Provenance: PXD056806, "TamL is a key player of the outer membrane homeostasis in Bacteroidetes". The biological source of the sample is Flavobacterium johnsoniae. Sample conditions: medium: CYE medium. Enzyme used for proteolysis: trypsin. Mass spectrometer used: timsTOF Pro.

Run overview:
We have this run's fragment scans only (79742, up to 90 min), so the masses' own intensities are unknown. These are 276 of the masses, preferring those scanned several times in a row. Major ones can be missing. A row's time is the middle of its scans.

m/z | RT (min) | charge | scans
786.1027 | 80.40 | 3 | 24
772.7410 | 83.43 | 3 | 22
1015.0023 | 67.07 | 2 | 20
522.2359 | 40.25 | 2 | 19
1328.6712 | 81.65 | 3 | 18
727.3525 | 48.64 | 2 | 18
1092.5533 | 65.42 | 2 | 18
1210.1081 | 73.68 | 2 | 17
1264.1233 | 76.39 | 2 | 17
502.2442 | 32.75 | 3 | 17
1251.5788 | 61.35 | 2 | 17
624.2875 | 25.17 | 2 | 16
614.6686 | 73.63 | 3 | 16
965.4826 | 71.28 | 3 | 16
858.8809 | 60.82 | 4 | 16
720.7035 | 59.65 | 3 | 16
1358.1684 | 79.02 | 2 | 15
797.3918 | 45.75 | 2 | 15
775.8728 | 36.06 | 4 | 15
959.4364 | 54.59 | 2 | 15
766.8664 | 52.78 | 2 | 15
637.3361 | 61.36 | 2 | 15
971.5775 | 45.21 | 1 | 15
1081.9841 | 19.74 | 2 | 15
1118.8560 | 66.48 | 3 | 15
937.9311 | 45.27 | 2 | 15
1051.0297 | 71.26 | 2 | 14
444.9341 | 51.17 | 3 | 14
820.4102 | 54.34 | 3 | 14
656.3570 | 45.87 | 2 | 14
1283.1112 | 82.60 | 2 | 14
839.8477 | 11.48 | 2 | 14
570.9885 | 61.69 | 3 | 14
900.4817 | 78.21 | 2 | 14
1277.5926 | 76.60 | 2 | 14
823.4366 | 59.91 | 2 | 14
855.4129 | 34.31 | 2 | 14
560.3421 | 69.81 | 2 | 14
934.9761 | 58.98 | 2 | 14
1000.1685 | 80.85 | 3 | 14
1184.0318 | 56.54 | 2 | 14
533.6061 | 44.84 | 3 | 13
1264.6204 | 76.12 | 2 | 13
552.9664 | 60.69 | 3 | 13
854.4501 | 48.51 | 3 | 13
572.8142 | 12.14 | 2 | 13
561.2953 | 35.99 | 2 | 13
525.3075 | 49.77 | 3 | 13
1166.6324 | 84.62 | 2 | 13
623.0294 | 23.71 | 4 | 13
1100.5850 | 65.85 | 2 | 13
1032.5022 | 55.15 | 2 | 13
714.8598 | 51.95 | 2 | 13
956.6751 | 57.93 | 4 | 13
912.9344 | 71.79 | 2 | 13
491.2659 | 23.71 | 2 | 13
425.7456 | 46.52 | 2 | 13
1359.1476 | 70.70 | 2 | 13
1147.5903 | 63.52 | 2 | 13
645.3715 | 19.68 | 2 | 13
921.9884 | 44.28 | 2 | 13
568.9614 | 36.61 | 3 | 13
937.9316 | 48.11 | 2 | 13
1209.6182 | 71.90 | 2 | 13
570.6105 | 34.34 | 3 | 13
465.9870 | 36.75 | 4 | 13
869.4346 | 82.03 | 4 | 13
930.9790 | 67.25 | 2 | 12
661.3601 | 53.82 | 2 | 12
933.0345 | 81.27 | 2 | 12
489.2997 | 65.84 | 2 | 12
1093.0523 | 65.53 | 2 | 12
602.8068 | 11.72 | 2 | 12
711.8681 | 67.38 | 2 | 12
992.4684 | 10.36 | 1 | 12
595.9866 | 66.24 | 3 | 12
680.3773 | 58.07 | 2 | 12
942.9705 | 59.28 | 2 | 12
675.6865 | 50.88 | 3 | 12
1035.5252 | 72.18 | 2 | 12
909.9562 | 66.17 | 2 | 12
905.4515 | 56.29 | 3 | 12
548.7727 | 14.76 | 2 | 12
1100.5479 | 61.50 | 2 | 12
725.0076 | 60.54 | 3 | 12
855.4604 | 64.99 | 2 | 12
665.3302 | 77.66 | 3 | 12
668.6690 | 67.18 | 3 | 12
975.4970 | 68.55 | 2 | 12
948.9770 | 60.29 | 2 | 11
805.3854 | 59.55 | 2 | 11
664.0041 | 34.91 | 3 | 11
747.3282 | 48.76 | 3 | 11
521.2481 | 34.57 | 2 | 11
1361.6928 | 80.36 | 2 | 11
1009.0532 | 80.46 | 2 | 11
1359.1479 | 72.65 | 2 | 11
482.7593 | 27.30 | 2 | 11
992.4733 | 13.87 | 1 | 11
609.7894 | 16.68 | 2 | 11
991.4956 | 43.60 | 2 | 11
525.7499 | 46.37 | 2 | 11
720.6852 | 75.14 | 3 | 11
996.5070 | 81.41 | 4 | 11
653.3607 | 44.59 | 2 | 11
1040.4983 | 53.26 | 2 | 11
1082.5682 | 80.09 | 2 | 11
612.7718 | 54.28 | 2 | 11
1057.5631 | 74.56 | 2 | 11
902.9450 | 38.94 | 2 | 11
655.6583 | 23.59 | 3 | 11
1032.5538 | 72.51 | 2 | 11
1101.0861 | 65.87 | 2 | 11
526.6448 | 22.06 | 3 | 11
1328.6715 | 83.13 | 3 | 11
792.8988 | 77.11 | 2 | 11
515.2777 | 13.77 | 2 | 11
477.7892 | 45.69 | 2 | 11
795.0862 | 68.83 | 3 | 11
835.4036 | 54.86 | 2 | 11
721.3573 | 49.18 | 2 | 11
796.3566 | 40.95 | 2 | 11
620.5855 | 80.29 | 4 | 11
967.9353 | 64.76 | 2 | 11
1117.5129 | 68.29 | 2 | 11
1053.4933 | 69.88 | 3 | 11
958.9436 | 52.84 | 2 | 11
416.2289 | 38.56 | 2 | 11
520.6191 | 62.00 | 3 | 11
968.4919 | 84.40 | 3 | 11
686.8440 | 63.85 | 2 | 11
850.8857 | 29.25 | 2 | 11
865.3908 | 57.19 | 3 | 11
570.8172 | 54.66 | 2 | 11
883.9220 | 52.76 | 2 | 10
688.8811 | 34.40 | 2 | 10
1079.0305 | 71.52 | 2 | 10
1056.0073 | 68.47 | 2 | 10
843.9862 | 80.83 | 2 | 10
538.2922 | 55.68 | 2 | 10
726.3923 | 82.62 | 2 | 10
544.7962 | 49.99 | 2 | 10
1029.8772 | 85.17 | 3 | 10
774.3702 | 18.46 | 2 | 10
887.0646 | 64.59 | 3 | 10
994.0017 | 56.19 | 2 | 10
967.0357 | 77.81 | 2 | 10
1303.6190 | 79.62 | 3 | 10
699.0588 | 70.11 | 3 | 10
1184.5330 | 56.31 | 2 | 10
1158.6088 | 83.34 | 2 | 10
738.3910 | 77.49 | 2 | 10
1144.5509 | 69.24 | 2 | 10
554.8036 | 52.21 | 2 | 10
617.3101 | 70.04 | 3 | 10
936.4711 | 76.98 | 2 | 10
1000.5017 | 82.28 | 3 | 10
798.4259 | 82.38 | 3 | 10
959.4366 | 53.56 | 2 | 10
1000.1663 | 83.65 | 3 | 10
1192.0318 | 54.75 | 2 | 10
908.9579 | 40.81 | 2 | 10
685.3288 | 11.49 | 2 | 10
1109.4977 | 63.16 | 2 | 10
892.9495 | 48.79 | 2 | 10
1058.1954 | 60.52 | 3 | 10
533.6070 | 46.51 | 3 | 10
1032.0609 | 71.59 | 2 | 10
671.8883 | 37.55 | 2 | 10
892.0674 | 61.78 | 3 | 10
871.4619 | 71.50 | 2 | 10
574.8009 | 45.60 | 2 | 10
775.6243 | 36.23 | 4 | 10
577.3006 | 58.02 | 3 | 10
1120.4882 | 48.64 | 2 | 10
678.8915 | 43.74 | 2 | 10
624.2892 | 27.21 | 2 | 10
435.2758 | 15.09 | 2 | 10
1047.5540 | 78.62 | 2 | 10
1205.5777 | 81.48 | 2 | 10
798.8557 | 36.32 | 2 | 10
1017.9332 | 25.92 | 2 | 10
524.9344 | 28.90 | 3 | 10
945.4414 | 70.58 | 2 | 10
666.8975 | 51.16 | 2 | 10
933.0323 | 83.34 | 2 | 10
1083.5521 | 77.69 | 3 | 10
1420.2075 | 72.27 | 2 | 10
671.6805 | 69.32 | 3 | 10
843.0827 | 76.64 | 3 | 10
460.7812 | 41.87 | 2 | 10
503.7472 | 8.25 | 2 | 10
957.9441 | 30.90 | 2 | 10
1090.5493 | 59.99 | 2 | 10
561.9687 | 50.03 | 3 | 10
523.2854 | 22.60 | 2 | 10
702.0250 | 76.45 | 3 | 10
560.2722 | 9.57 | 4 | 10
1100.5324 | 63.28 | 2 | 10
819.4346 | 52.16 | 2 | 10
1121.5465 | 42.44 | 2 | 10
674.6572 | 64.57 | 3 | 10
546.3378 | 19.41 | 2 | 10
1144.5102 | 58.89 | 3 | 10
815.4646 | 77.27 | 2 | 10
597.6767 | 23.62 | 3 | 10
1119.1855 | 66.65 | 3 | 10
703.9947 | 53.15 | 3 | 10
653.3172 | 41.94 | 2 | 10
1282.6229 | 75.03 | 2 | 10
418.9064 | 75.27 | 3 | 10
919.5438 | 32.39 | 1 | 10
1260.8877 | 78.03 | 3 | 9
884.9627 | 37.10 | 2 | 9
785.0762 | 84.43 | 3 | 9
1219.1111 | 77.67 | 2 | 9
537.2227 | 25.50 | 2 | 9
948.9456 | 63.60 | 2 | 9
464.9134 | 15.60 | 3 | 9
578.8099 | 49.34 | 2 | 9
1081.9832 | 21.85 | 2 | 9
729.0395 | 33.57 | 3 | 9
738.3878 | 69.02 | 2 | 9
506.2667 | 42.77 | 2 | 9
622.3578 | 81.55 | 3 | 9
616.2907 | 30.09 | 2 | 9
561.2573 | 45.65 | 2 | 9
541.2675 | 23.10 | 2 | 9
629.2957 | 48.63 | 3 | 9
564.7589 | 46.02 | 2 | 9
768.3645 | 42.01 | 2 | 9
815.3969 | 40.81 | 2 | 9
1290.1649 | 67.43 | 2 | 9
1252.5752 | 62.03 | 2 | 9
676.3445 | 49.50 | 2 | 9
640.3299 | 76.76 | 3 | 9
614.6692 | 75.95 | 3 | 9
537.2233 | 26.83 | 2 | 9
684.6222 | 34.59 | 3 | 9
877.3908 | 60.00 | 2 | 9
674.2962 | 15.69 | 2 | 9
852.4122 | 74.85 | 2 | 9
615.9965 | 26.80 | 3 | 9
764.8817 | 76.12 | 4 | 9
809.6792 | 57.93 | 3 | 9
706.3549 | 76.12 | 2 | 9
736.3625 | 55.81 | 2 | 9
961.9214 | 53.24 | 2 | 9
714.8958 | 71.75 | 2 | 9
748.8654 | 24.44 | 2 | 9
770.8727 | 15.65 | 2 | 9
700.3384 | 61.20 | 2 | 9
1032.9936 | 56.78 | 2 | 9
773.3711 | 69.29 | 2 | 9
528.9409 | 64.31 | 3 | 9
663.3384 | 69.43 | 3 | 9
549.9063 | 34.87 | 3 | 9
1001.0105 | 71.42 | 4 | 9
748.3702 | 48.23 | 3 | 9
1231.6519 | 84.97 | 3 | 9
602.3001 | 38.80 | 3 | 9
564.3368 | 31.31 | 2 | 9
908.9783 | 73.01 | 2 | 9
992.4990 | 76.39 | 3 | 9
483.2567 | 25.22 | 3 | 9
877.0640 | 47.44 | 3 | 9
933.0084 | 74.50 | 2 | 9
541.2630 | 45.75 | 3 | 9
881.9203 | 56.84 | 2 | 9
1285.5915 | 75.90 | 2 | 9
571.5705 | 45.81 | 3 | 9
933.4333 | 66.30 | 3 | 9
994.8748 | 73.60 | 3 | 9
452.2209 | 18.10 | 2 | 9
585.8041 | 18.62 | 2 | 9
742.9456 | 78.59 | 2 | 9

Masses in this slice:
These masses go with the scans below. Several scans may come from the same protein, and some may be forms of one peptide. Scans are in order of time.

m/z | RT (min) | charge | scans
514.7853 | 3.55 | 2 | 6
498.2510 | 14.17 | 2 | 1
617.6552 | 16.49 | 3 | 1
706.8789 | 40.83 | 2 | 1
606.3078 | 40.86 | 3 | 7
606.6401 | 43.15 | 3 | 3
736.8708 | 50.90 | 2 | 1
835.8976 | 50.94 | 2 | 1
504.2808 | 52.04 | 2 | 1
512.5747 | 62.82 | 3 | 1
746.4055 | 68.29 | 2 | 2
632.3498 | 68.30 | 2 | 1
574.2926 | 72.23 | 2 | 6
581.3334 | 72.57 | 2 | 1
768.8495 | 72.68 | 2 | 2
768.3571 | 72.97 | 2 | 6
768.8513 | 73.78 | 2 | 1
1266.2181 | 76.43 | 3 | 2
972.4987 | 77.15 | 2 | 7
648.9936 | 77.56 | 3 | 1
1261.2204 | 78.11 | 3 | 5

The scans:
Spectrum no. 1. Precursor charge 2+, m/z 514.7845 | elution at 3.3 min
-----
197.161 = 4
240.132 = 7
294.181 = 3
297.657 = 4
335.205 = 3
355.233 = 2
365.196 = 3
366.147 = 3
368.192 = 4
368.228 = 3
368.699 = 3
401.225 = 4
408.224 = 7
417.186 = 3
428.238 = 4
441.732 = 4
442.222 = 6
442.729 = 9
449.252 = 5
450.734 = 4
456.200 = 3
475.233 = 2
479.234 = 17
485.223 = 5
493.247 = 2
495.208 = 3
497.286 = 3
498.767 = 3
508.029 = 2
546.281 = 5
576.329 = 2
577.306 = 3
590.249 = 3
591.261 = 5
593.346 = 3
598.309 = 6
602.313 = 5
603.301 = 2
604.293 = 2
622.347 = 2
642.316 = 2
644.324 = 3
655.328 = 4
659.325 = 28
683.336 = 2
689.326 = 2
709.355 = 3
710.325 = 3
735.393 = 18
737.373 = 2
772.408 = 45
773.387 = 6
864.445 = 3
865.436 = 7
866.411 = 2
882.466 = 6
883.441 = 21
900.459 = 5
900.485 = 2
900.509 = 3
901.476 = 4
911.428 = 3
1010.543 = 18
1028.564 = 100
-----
Assigned peaks: 294.181: y2 +FK; 408.224: y3 +N; 602.313: y5 +GH; 659.325: y6 +G; 772.408: y7 +L; 900.459: y8 +Q; 450.734: y8 2+; 735.393: b7; 368.192: b7 2+; 882.466: b8 +F; 441.732: b8 2+; 883.441: y8-NH3; 442.222: y8-NH3 2+; 240.132: b2-NH3; 864.445: b8-H2O; 865.436: b8-NH3; 1028.564: precursor; 365.196: internal LGGH; 456.200: internal GHNF
First choice: KQLGGHNFK
Certainty: high

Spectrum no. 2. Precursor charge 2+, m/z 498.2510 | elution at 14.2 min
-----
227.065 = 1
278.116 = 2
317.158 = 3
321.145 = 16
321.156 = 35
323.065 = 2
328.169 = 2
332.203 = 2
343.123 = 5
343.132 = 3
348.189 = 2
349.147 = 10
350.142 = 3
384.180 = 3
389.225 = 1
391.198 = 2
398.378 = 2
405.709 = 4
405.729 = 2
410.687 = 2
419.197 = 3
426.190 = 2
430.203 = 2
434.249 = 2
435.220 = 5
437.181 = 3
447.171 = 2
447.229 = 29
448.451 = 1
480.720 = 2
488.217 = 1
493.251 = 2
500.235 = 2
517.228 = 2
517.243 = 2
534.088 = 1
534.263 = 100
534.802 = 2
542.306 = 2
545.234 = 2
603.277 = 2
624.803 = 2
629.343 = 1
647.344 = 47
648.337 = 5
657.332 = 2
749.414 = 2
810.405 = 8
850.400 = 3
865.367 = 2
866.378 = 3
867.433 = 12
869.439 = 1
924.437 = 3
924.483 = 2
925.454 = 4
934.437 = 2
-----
Assigned peaks: 447.229: y4; 534.263: y5 +S; 647.344: y6 +I; 810.405: y7 +Y; 405.709: y7 2+; 867.433: y8 +G; 924.437: y9 +G; 349.147: b4; 430.203: y4-NH3; 517.243: y5-NH3; 629.343: y6-H2O; 850.400: y8-NH3; 321.156: a4; 391.198: internal GGYI
First choice: AGGYISNASR
Certainty: high

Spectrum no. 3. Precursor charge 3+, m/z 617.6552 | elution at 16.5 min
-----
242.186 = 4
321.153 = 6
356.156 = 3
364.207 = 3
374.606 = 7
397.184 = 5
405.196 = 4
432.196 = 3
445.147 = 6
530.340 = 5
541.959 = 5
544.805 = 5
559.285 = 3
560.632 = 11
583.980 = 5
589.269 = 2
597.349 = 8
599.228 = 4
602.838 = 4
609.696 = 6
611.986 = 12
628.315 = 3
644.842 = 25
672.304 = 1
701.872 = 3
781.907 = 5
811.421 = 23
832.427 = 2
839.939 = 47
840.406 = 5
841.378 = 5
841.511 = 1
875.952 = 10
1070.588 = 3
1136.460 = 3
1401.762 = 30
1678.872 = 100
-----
Assigned peaks: 530.340: y4; 644.842: y11 2+; 1401.762: y12 +I; 811.421: y14 2+ +GY; 1678.872: y15 +G; 839.939: y15 2+; 611.986: precursor-NH3 3+; 242.186: internal IK
First choice: TAGGYISNASRNENIKR
Certainty: fairly high

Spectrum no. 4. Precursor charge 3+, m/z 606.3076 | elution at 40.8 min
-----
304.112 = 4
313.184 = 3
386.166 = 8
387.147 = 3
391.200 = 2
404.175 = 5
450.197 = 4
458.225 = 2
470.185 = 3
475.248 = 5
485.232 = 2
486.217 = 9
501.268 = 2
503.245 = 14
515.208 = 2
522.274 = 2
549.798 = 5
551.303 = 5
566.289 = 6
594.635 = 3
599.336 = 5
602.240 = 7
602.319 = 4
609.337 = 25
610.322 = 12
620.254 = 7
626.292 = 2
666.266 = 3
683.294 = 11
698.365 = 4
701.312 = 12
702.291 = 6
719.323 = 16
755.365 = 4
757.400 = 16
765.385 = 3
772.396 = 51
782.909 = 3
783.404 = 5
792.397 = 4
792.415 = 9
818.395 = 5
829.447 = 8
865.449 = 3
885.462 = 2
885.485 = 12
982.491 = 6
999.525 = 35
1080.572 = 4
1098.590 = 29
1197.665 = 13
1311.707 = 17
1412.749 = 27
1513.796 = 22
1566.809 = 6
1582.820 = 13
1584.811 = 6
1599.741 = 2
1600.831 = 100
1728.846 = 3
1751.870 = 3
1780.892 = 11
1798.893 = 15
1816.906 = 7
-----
Assigned peaks: 609.337: y5; 772.396: y6 +Y; 885.485: y7 +I; 999.525: y8 +N; 1098.590: y9 +V; 549.798: y9 2+; 1197.665: y10 +V; 599.336: y10 2+; 1311.707: y11 +N; 1412.749: y12 +T; 1513.796: y13 +T; 757.400: y13 2+; 1600.831: y14 +S; 865.449: y15 2+ +E; 304.112: b3 +SES; 620.254: b6 +TTN; 719.323: b7 +V; 818.395: b8 +V; 755.365: y6-NH3; 982.491: y8-NH3; 698.365: y12-NH3 2+; 1582.820: y14-H2O; 792.415: y14-NH3 2+; 387.147: b4-H2O; 602.240: b6-H2O; 701.312: b7-H2O; 702.291: b7-NH3; 1816.906: precursor; 391.200: internal NIY; 404.175: internal STTN
First choice: SESTTNVVNIYGNYKK
Certainty: high

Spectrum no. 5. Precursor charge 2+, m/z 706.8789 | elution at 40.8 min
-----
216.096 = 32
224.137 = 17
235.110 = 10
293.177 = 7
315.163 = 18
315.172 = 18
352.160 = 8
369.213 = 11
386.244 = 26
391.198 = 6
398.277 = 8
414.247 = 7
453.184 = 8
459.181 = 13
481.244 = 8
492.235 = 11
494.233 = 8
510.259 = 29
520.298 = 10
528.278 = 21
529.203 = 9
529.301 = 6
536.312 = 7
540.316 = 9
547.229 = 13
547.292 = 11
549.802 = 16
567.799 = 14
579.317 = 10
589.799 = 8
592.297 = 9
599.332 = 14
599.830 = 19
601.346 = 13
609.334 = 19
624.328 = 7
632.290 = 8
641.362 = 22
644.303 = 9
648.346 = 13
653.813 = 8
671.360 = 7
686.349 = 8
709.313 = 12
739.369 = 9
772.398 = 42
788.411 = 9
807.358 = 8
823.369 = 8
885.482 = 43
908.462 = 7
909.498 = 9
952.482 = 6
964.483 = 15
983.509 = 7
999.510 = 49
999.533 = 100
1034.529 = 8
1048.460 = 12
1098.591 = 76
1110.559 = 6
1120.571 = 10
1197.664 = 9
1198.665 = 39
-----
Against scan 4, this peptide measures about 404.16 Da lighter. The peaks in common include that scan's y5, y6, y7, y8, y9, y9 2+, y10 and y10 2+. Shifted by that mass: that scan's b6 to 216.096 (b2 here), b7 to 315.163 (b3 here).
Assigned peaks: 609.334: y5; 772.398: y6 +Y; 885.482: y7 +I; 999.533: y8 +N; 1098.591: y9 +V; 549.802: y9 2+; 1197.664: y10 +V; 599.332: y10 2+; 216.096: b2 +TN; 315.163: b3 +V; 528.278: b5 +VN; 641.362: b6 +I; 510.259: b5-H2O; 624.328: b6-NH3; 391.198: internal NIY; 599.830: y10 2+ isotope
First choice: TNVVNIYGNYKK
Certainty: high

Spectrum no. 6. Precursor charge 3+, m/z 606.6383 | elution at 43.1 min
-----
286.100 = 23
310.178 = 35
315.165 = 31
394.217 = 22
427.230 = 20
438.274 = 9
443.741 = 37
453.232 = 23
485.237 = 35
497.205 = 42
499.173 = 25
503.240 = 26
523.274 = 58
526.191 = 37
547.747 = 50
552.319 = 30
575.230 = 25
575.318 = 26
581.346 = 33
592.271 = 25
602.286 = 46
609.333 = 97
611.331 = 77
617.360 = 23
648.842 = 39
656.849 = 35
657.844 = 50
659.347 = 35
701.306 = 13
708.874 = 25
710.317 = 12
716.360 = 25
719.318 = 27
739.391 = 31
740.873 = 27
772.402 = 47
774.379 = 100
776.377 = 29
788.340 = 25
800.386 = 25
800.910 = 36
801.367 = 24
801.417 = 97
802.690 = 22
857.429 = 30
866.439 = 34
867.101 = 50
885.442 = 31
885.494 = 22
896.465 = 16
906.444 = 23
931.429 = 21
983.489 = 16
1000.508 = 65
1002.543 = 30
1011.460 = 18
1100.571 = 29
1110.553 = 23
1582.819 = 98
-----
Relative to scan 4, the neutral mass is about 0.99 Da heavier. Recurring here: scan 4's b7, y5, y6 and y7. Moved by the same mass: that scan's y8 to 1000.508.
Assigned peaks: 438.274: y3 +YKK; 552.319: y4 +N; 609.333: y5 +G; 772.402: y6 +Y; 885.494: y7 +I; 1000.508: y8 +N[Deamidated]; 656.849: y11 2+ +NVV; 801.417: y14 2+ +STT; 719.318: b7; 983.489: y8-NH3; 857.429: y15-NH3 2+; 286.100: b3-H2O; 701.306: b7-H2O; 800.386: b8-H2O; 801.367: b8-NH3
First choice: SESTTNVVN[Deamidated]IYGNYKK
Certainty: fairly high

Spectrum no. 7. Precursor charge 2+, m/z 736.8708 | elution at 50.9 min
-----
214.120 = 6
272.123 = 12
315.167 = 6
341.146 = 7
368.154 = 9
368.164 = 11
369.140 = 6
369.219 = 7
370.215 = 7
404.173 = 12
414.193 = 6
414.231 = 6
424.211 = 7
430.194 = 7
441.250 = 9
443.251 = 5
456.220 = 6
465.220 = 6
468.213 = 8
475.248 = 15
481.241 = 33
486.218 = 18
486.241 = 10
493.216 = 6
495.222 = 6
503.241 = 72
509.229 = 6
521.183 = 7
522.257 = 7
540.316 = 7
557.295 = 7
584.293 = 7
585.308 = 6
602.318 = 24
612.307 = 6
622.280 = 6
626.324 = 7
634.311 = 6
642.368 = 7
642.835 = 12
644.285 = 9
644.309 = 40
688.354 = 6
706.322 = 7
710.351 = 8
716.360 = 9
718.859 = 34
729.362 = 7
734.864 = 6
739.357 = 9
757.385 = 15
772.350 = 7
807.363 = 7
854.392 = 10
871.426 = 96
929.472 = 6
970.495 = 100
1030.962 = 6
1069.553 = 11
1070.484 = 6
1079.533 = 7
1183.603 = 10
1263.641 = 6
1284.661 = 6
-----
Assigned peaks: 424.211: y3 +NYK; 481.241: y4 +G; 644.309: y5 +Y; 757.385: y6 +I; 871.426: y7 +N; 970.495: y8 +V; 1069.553: y9 +V; 1183.603: y10 +N; 1284.661: y11 +T; 642.835: y11 2+; 404.173: b4; 503.241: b5 +V; 602.318: b6 +V; 716.360: b7 +N; 854.392: y7-NH3; 634.311: y11-NH3 2+; 272.123: b3-H2O; 486.218: b5-NH3; 584.293: b6-H2O; 475.248: a5; 214.120: internal NV; 315.167: internal TNV; 414.231: internal TNVV
First choice: STTNVVNIYGNYK
Certainty: high

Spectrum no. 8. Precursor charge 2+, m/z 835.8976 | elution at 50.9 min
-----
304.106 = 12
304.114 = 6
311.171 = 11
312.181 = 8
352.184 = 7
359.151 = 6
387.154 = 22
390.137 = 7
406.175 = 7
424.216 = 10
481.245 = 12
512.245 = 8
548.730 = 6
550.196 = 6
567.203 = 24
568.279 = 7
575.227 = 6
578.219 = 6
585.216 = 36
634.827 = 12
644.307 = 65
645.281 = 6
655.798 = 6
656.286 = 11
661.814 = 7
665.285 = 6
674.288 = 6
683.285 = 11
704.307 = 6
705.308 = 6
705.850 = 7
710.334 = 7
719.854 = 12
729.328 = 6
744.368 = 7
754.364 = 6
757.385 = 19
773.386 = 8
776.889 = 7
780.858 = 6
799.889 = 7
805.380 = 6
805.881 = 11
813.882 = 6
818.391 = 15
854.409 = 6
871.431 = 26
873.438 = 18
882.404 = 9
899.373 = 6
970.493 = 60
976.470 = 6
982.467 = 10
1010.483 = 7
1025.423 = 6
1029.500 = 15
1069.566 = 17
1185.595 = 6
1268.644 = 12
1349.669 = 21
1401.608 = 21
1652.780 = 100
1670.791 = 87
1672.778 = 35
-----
Assigned peaks: 424.216: y3 +NYK; 481.245: y4 +G; 644.307: y5 +Y; 757.385: y6 +I; 871.431: y7 +N; 970.493: y8 +V; 1069.566: y9 +V; 304.114: b3 +SES; 854.409: y7-NH3; 1349.669: y12-H2O; 387.154: b4-H2O; 585.216: b6-NH3; 1010.483: b10-NH3; 1670.791: precursor
First choice: SESTT[Dehydrated]NVVNIYGNYK
Certainty: low
Not ruled out: SEST[Dehydrated]TNVVNIYGNYK (very low)

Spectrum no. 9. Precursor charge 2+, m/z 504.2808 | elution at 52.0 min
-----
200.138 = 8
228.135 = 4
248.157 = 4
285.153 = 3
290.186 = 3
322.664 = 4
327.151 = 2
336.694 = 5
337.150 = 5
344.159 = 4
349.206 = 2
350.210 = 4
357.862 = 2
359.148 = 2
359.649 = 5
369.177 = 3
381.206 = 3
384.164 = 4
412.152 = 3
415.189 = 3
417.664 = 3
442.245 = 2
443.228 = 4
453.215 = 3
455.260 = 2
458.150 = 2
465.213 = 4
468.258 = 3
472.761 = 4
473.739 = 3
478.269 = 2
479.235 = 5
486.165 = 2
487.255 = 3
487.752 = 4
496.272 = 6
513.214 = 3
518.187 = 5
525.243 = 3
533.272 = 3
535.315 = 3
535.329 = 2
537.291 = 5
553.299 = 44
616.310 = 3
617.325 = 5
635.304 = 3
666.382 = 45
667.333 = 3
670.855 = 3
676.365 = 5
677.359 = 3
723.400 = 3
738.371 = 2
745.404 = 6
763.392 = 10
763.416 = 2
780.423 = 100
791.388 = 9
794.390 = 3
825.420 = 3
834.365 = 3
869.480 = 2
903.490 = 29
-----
Assigned peaks: 248.157: y2 +TK; 349.206: y3 +T; 496.272: y4 +F; 553.299: y5 +G; 666.382: y6 +L; 780.423: y7 +N; 228.135: b2 +NI; 455.260: b4 +NL; 478.269: y4-H2O; 763.392: y7-NH3; 200.138: a2; 285.153: internal NLG
First choice: NINLGFTTK
Certainty: high

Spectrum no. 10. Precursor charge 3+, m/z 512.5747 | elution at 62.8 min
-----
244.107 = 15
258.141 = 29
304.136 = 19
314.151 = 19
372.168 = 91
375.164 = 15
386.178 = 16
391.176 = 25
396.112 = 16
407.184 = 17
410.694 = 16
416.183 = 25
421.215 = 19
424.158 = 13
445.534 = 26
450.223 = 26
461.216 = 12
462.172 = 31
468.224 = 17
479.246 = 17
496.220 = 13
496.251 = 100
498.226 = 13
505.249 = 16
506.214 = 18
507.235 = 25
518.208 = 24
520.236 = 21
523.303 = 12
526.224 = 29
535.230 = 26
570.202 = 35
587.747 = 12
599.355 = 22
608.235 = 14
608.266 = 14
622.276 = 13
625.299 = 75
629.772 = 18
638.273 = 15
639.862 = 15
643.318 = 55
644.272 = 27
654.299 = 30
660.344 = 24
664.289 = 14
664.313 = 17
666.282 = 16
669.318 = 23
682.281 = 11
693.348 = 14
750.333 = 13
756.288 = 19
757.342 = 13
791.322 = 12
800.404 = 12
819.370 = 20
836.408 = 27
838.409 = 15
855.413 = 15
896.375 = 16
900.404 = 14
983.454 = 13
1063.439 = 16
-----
Assigned peaks: 496.251: y4; 643.318: y5 +F; 244.107: b2 +WG; 372.168: b3 +Q; 535.230: b4 +Y; 421.215: y3-H2O; 836.408: y7-H2O; 518.208: b4-NH3; 664.289: b5-H2O; 507.235: a4; 496.220: internal GQYF
First choice: WGQYFPNFGTYR
Certainty: fairly high

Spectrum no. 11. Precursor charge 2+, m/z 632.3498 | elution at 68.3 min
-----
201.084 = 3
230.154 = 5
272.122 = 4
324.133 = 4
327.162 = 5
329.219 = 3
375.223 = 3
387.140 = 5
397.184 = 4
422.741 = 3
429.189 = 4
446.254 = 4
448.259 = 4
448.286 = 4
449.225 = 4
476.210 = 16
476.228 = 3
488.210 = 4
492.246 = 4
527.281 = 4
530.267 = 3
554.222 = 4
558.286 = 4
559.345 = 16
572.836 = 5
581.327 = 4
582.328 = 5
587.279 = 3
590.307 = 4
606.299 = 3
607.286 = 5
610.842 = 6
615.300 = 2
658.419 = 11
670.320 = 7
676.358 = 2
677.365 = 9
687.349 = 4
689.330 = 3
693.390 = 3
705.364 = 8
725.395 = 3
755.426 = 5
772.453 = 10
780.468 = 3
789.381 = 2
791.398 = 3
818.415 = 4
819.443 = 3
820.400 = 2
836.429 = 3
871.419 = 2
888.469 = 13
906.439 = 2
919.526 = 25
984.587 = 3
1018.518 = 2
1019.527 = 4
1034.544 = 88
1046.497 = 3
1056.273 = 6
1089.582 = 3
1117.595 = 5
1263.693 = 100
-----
Assigned peaks: 375.223: y3 +EVK; 446.254: y4 +A; 559.345: y5 +I; 658.419: y6 +V; 772.453: y7 +N; 919.526: y8 +F; 1034.544: y9 +D; 230.154: b2 +TK; 492.246: b4 +DF; 606.299: b5 +N; 705.364: b6 +V; 1018.518: b9 +IAE; 1117.595: b10 +V; 755.426: y7-NH3; 327.162: b3-H2O; 687.349: b6-H2O; 677.365: a6; 1263.693: precursor
First choice: TKDFNVIAEVK
Certainty: high

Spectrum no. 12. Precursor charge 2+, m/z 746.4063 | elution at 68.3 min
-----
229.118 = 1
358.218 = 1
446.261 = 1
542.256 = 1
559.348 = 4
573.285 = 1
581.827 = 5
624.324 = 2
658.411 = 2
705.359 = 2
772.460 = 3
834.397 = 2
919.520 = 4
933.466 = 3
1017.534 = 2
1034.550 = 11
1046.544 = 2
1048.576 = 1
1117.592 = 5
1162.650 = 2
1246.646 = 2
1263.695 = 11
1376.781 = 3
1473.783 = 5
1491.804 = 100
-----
Relative to scan 11, this peptide measures about 228.11 Da heavier. Recurring here: that scan's y4, y5, y6, y7, y8 and y9. Shifted by that mass: that scan's b5 to 834.397 (b7 here), b6 to 933.466 (b8 here), b9 to 1246.646 (b11 here).
Assigned peaks: 446.261: y4; 559.348: y5 +I; 658.411: y6 +V; 772.460: y7 +N; 919.520: y8 +F; 1034.550: y9 +D; 1162.650: y10 +K; 581.827: y10 2+; 1263.695: y11 +T; 1376.781: y12 +I; 229.118: b2 +DI; 573.285: b5 +TKD; 834.397: b7 +FN; 933.466: b8 +V; 1046.544: b9 +I; 1117.592: b10 +A; 1246.646: b11 +E; 1017.534: y9-NH3; 1491.804: precursor
First choice: DITKDFNVIAEVK
Certainty: high

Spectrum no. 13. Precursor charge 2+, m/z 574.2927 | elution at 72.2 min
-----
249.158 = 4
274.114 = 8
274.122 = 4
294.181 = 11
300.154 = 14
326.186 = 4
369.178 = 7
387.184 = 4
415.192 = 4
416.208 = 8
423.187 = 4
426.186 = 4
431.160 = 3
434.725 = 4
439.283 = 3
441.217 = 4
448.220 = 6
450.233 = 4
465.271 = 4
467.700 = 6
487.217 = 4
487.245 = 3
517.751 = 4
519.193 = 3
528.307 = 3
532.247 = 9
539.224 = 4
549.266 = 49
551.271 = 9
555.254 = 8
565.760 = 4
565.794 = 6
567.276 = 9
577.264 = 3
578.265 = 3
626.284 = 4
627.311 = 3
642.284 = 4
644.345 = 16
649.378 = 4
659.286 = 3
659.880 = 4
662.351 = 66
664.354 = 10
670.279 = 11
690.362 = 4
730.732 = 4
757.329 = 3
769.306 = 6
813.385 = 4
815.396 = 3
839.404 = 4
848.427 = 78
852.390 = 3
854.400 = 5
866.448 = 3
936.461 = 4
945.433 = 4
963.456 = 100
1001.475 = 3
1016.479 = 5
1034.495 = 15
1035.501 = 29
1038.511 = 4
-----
Assigned peaks: 294.181: y2 +FK; 448.220: y4 +GD[Dehydrated]; 549.266: y5 +T; 662.351: y6 +L; 848.427: y7 +W; 963.456: y8 +D; 1034.495: y9 +A; 517.751: y9 2+; 300.154: b3 +LAD; 854.400: b8; 1001.475: b9 +F; 644.345: y6-H2O; 416.208: y7-NH3 2+; 1016.479: y9-H2O; 369.178: internal LTGD[Dehydrated]
First choice: LADWLTGD[Dehydrated]FK
Certainty: medium
Not ruled out: LADWLT[Dehydrated]GDFK (very low)

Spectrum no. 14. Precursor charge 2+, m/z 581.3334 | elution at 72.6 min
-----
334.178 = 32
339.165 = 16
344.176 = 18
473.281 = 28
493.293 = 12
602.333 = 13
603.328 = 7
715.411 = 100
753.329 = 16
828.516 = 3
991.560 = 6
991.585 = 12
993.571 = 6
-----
Assigned peaks: 473.281: y4; 602.333: y5 +E; 715.411: y6 +L; 991.560: y8 +YL; 334.178: b3 +GIY
First choice: GIYLLELNAR
Certainty: high

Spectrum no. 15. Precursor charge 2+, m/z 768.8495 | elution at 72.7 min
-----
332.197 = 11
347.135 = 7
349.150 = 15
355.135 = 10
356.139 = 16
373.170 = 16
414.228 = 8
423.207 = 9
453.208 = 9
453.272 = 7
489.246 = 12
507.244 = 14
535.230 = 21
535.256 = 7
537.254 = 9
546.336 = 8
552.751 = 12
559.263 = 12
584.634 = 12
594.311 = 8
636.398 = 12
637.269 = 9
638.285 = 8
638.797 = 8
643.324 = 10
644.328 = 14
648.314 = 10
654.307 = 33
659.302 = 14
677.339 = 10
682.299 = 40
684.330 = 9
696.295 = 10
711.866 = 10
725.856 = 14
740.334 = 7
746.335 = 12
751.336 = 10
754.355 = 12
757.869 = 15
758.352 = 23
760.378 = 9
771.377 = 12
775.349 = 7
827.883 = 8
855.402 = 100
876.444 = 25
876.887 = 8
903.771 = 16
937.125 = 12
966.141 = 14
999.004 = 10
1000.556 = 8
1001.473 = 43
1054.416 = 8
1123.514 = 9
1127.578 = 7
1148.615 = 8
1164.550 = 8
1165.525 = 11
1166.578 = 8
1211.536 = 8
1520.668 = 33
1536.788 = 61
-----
Assigned peaks: 643.324: y5; 758.352: y6 +N[Deamidated]; 855.402: y7 +P; 1165.525: y9 +YF; 535.230: b4; 682.299: b5 +F; 740.334: y6-H2O; 638.285: y10-H2O 2+; 638.797: y10-NH3 2+; 355.135: b3-NH3; 654.307: a5; 349.150: internal GQY
First choice: WGQYFPN[Deamidated]FGTYR
Certainty: medium

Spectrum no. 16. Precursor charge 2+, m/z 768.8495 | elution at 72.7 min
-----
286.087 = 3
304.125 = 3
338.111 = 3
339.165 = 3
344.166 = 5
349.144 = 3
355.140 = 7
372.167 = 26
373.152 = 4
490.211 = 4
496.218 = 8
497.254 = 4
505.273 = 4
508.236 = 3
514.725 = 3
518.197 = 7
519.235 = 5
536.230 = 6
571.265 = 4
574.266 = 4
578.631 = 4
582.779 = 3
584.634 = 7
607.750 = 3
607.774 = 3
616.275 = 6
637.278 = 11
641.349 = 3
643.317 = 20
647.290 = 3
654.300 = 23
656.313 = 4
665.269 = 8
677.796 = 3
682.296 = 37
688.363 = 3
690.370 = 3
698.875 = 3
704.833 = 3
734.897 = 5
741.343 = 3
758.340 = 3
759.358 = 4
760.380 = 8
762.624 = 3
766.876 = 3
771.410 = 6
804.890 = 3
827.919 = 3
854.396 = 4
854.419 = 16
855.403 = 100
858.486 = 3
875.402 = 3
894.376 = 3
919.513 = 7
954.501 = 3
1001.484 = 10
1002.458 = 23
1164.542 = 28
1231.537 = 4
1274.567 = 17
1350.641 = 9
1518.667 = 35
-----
Assigned peaks: 643.317: y5; 758.340: y6 +N[Deamidated]; 855.403: y7 +P; 1002.458: y8 +F; 647.290: y10 2+ +QY; 372.167: b3 +WGQ; 682.296: b5 +YF; 894.376: b7 +PN[Deamidated]; 574.266: y9-H2O 2+; 355.140: b3-NH3; 518.197: b4-NH3; 665.269: b5-NH3; 344.166: a3; 654.300: a5; 496.218: internal GQYF
First choice: WGQYFPN[Deamidated]FGTYR
Certainty: high

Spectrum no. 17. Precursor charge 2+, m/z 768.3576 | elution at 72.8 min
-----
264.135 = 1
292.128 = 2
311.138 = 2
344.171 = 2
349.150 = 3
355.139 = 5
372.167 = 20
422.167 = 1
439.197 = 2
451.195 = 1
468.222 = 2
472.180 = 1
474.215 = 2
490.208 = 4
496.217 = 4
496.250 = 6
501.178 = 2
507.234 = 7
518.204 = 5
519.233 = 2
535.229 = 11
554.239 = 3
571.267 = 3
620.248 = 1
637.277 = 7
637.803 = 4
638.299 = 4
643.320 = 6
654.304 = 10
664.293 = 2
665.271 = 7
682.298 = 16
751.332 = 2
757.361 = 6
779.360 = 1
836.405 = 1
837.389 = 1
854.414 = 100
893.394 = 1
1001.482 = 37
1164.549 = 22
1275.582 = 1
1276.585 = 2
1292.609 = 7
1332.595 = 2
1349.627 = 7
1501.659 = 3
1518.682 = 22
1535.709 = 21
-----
Same neutral mass as scan 10, in a different charge state, but 10 min later. Shared peaks include scan 10's b3, b4, y4 and y5.
Assigned peaks: 496.250: y4; 643.320: y5 +F; 757.361: y6 +N; 854.414: y7 +P; 1001.482: y8 +F; 1164.549: y9 +Y; 1292.609: y10 +Q; 1349.627: y11 +G; 372.167: b3 +WGQ; 535.229: b4 +Y; 682.298: b5 +F; 893.394: b7 +PN; 836.405: y7-H2O; 837.389: y7-NH3; 1275.582: y10-NH3; 637.803: y10-H2O 2+; 638.299: y10-NH3 2+; 1332.595: y11-NH3; 355.139: b3-NH3; 518.204: b4-NH3; 664.293: b5-H2O; 665.271: b5-NH3; 344.171: a3; 507.234: a4; 654.304: a5; 1535.709: precursor; 264.135: internal QY-CO; 292.128: internal QY; 311.138: internal YF; 349.150: internal GQY; 439.197: internal QYF; 496.217: internal GQYF
First choice: WGQYFPNFGTYR
Certainty: high

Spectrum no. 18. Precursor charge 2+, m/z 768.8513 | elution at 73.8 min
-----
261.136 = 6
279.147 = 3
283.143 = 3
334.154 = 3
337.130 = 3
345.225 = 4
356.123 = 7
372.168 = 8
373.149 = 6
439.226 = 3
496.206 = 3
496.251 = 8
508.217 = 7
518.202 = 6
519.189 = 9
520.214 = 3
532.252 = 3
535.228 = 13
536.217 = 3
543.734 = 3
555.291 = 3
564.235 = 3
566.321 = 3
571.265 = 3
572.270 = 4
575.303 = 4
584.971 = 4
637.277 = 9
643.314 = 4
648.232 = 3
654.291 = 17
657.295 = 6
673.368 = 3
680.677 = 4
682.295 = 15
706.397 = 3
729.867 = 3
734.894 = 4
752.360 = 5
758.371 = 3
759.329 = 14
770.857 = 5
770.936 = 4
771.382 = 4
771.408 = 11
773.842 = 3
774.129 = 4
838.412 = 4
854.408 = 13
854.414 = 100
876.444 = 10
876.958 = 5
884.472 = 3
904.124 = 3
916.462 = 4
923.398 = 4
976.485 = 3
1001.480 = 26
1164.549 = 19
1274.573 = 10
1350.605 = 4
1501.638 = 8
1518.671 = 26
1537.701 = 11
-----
Against scan 10, this peptide measures about 0.99 Da heavier. Recurring here: scan 10's y4 and y5. Shifted by that mass: that scan's b3 to 373.149, b4 to 536.217.
Assigned peaks: 439.226: y3 +TYR; 496.251: y4 +G; 643.314: y5 +F; 854.414: y7 +PN; 1001.480: y8 +F; 1164.549: y9 +Y; 1350.605: y11 +GQ[Deamidated]; 373.149: b3 +WGQ[Deamidated]; 536.217: b4 +Y; 356.123: b3-NH3; 518.202: b4-H2O; 519.189: b4-NH3; 508.217: a4
First choice: WGQ[Deamidated]YFPNFGTYR
Certainty: fairly high

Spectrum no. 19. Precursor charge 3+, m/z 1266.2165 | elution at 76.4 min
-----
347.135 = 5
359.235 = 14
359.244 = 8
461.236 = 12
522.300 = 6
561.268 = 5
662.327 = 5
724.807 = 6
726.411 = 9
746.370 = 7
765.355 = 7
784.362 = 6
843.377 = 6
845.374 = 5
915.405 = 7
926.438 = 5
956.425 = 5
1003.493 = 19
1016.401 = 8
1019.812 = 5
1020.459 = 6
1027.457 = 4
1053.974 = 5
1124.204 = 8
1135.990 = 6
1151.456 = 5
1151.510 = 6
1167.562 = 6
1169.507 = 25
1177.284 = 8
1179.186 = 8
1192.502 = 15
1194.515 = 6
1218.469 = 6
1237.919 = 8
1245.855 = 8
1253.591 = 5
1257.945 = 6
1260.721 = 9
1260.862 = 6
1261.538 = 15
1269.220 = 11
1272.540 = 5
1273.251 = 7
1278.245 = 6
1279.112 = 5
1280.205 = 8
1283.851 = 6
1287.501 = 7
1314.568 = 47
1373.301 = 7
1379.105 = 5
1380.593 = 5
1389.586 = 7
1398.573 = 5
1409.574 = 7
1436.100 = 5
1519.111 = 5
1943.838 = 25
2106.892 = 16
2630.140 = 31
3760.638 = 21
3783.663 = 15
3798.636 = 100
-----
Assigned peaks: 359.244: y3 +ALR; 522.300: y4 +Y; 1003.493: y9; 1253.591: y11 +SY; 843.377: y15 2+; 915.405: y17 2+ +SG; 1943.838: y19 +GG; 2106.892: y20 +Y; 1053.974: y20 2+; 1192.502: y22 2+ +NY; 1314.568: y24 2+ +PF; 1436.100: y26 2+ +DQ; 461.236: b4; 662.327: b6 +NS; 926.438: b8 +TY; 1169.507: b10 +DQ; 1151.510: b10-H2O
First choice: VM[Oxidation]TINSTYDQPFNYYGGSGTDDTSYGGYFGYALR
Certainty: fairly high

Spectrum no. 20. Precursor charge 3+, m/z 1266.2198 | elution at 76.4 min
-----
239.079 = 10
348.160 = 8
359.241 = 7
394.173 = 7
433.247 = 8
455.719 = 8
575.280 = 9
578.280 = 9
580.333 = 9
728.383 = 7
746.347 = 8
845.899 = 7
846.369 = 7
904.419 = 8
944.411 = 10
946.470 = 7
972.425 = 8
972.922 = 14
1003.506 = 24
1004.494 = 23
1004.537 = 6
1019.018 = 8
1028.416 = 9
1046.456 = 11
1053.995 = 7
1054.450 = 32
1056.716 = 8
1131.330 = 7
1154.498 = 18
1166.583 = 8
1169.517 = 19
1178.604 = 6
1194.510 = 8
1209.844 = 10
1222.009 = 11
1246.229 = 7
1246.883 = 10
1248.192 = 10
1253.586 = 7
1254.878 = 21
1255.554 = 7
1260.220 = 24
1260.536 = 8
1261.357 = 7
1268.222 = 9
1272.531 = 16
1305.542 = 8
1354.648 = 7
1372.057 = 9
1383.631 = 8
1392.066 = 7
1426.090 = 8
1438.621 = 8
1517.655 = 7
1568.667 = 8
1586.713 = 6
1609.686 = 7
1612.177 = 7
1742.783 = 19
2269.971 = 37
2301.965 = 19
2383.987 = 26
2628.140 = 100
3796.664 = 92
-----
The same precursor as scan 19 and at about the same time. Recurring here: that scan's b10, y3, y9 and y11.
Assigned peaks: 359.241: y3 +ALR; 946.470: y8; 1003.506: y9 +G; 1166.583: y10 +Y; 1253.586: y11 +S; 1354.648: y12 +T; 1742.783: y16; 972.425: y19 2+ +GGS; 2269.971: y21 +YY; 2383.987: y22 +N; 2628.140: y24 +PF; 1517.655: y27 2+ +YDQ; 348.160: b3 +VM[Oxidation]T; 575.280: b5 +IN; 1169.517: b10; 1305.542: y24-H2O 2+; 746.347: b7-NH3; 1260.220: precursor-H2O 3+; 1260.536: precursor-NH3 3+; 3796.664: precursor; 972.922: y19 2+ isotope
First choice: VM[Oxidation]TINSTYDQPFNYYGGSGTDDTSYGGYFGYALR
Certainty: fairly high

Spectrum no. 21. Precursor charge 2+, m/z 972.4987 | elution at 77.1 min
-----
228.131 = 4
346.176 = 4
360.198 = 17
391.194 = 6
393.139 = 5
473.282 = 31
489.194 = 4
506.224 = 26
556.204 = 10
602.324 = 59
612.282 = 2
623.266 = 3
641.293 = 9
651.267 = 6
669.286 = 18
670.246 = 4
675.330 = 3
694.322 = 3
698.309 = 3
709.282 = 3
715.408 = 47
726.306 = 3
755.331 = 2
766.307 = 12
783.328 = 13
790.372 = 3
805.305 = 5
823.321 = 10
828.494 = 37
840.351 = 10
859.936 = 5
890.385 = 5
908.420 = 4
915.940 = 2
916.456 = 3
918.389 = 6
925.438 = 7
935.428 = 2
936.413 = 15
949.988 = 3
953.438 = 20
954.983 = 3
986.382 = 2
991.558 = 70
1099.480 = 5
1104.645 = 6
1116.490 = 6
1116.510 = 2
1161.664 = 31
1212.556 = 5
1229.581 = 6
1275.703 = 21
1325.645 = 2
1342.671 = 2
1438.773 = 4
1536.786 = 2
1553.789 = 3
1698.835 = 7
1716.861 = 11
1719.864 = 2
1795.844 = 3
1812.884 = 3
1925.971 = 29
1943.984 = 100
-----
Compared with scan 14, the neutral mass is about 782.33 Da heavier. Shared peaks include that scan's y4, y5, y6 and y8. Moved by the same mass: scan 14's b3 to 1116.490 (b9 here).
Assigned peaks: 360.198: y3 +NAR; 473.282: y4 +L; 602.324: y5 +E; 715.408: y6 +L; 828.494: y7 +L; 991.558: y8 +Y; 1104.645: y9 +I; 1161.664: y10 +G; 1275.703: y11 +N; 1438.773: y12 +Y; 1553.789: y13 +D; 1716.861: y14 +Y; 915.940: y15 2+ +N; 228.131: b2 +LN; 391.194: b3 +Y; 506.224: b4 +D; 669.286: b5 +Y; 783.328: b6 +N; 840.351: b7 +G; 953.438: b8 +I; 1116.490: b9 +Y; 1229.581: b10 +L; 1342.671: b11 +L; 1698.835: b14 +ELN; 1536.786: y13-NH3; 1812.884: y15-H2O; 489.194: b4-NH3; 651.267: b5-H2O; 766.307: b6-NH3; 823.321: b7-NH3; 935.428: b8-H2O; 936.413: b8-NH3; 1099.480: b9-NH3; 1212.556: b10-NH3; 1325.645: b11-NH3; 641.293: a5; 755.331: a6; 925.438: a8; 1943.984: precursor; 393.139: internal NYD; 556.204: internal NYDY
First choice: LNYDYNGIYLLELNAR
Certainty: high

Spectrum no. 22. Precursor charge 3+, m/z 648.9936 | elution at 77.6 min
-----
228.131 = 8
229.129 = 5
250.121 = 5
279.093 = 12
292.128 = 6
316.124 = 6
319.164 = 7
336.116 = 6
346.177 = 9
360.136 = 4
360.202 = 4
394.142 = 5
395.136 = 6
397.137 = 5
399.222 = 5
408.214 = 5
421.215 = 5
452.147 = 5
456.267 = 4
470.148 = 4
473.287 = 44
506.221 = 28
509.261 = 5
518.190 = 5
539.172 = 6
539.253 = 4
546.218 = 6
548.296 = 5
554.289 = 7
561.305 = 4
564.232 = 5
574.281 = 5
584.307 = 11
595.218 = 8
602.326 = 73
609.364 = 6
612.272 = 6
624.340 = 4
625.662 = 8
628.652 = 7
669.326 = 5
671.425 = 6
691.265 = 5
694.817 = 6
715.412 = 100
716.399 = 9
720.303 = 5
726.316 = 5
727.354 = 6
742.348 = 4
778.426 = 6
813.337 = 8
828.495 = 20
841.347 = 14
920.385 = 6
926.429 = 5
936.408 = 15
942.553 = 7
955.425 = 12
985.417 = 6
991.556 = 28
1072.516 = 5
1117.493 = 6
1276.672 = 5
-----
Compared with scan 21, the neutral mass is about 0.98 Da heavier. Shared peaks include scan 21's b2, b4, y3, y4, y5, y6, y7 and y8. Shifted by that mass: that scan's b7 to 841.347, y11 to 1276.672.
Assigned peaks: 360.202: y3 +NAR; 473.287: y4 +L; 602.326: y5 +E; 715.412: y6 +L; 828.495: y7 +L; 991.556: y8 +Y; 1276.672: y11 +N[Deamidated]GI; 228.131: b2 +LN; 506.221: b4 +YD; 841.347: b7 +YN[Deamidated]G; 1117.493: b9 +IY; 229.129: y2-NH3; 584.307: y5-H2O; 936.408: b8-H2O; 813.337: a7
First choice: LNYDYN[Deamidated]GIYLLELNAR
Certainty: fairly high

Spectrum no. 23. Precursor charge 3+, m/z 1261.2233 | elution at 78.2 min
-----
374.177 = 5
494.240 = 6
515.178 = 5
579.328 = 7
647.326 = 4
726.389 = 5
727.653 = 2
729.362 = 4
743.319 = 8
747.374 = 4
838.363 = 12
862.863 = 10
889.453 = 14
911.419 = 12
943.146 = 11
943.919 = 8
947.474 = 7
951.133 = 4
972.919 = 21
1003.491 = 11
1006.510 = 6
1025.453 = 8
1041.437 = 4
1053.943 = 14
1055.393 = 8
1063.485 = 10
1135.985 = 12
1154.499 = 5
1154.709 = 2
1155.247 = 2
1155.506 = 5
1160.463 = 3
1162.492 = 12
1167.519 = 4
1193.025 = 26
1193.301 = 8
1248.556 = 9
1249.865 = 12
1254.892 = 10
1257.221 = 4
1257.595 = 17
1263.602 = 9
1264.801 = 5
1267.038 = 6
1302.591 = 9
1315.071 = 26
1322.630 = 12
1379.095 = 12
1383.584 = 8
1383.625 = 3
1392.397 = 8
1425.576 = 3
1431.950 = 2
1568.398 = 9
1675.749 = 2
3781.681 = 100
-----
Assigned peaks: 579.328: y5; 726.389: y6 +F; 889.453: y7 +Y; 1003.491: y9 +GG; 943.919: y18 2+; 1053.943: y20 2+ +YG; 1379.095: y25 2+; 747.374: b7; 1025.453: b9 +YD; 1154.499: b10 +Q[Deamidated]; 1675.749: b14; 729.362: b7-H2O; 1155.506: b10 isotope
First choice: VMTINSTYDQ[Deamidated]PFNYYGGSGTDDTSYGGYFGYALR
Certainty: low
Not ruled out: VMTINSTYDQPFN[Deamidated]YYGGSGTDDTSYGGYFGYALR (very low)

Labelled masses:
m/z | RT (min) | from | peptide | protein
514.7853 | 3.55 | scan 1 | KQLGGHNFK | SusC-like TonB-dependent receptor (A5FAF5)
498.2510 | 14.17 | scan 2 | AGGYISNASR | SusC-like TonB-dependent receptor (A5FAF5)
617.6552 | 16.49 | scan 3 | TAGGYISNASRNENIKR | SusC-like TonB-dependent receptor (A5FAF5)
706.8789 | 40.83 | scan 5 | TNVVNIYGNYKK | SusC-like TonB-dependent receptor (A5FAF5)
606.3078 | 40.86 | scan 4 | SESTTNVVNIYGNYKK | SusC-like TonB-dependent receptor (A5FAF5)
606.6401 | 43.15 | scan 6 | SESTTNVVN[Deamidated]IYGNYKK | SusC-like TonB-dependent receptor (A5FAF5)
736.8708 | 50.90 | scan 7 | STTNVVNIYGNYK | SusC-like TonB-dependent receptor (A5FAF5)
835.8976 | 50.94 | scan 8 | SESTT[Dehydrated]NVVNIYGNYK (only a guess) | SusC-like TonB-dependent receptor (A5FAF5), if the peptide is right
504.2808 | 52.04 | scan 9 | NINLGFTTK | SusC-like TonB-dependent receptor (A5FAF5)
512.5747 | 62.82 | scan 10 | WGQYFPNFGTYR | SusC-like TonB-dependent receptor (A5FAF5)
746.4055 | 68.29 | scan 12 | DITKDFNVIAEVK | SusC-like TonB-dependent receptor (A5FAF5)
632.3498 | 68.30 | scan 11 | TKDFNVIAEVK | SusC-like TonB-dependent receptor (A5FAF5)
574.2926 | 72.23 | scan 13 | LADWLTGD[Dehydrated]FK (site uncertain) | SusC-like TonB-dependent receptor (A5FAF5)
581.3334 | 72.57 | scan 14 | GIYLLELNAR | SusC-like TonB-dependent receptor (A5FAF5)
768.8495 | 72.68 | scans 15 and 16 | WGQYFPN[Deamidated]FGTYR | SusC-like TonB-dependent receptor (A5FAF5)
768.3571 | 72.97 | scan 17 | WGQYFPNFGTYR | SusC-like TonB-dependent receptor (A5FAF5)
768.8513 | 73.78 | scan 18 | WGQ[Deamidated]YFPNFGTYR | SusC-like TonB-dependent receptor (A5FAF5)
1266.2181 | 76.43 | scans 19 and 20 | VM[Oxidation]TINSTYDQPFNYYGGSGTDDTSYGGYFGYALR | SusC-like TonB-dependent receptor (A5FAF5)
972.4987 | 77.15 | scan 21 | LNYDYNGIYLLELNAR | SusC-like TonB-dependent receptor (A5FAF5)
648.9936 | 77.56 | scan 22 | LNYDYN[Deamidated]GIYLLELNAR | SusC-like TonB-dependent receptor (A5FAF5)
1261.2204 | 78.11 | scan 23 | VMTINSTYDQ[Deamidated]PFNYYGGSGTDDTSYGGYFGYALR (only a guess) | SusC-like TonB-dependent receptor (A5FAF5), if the peptide is right

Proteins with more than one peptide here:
- Scans 1, 2, 3, 4, 5, 6, 7, 9, 10, 11, 12, 13, 14, 16, 17, 18, 19, 20, 21 and 22: 14 peptides of SusC-like TonB-dependent receptor (Fjoh_4814, A5FAF5). These scans cover residues 378-442, 448-464, 475-487, 538-561 and 624-639 of its 1095 residues. Scans 8, 15 and 23 may belong here too.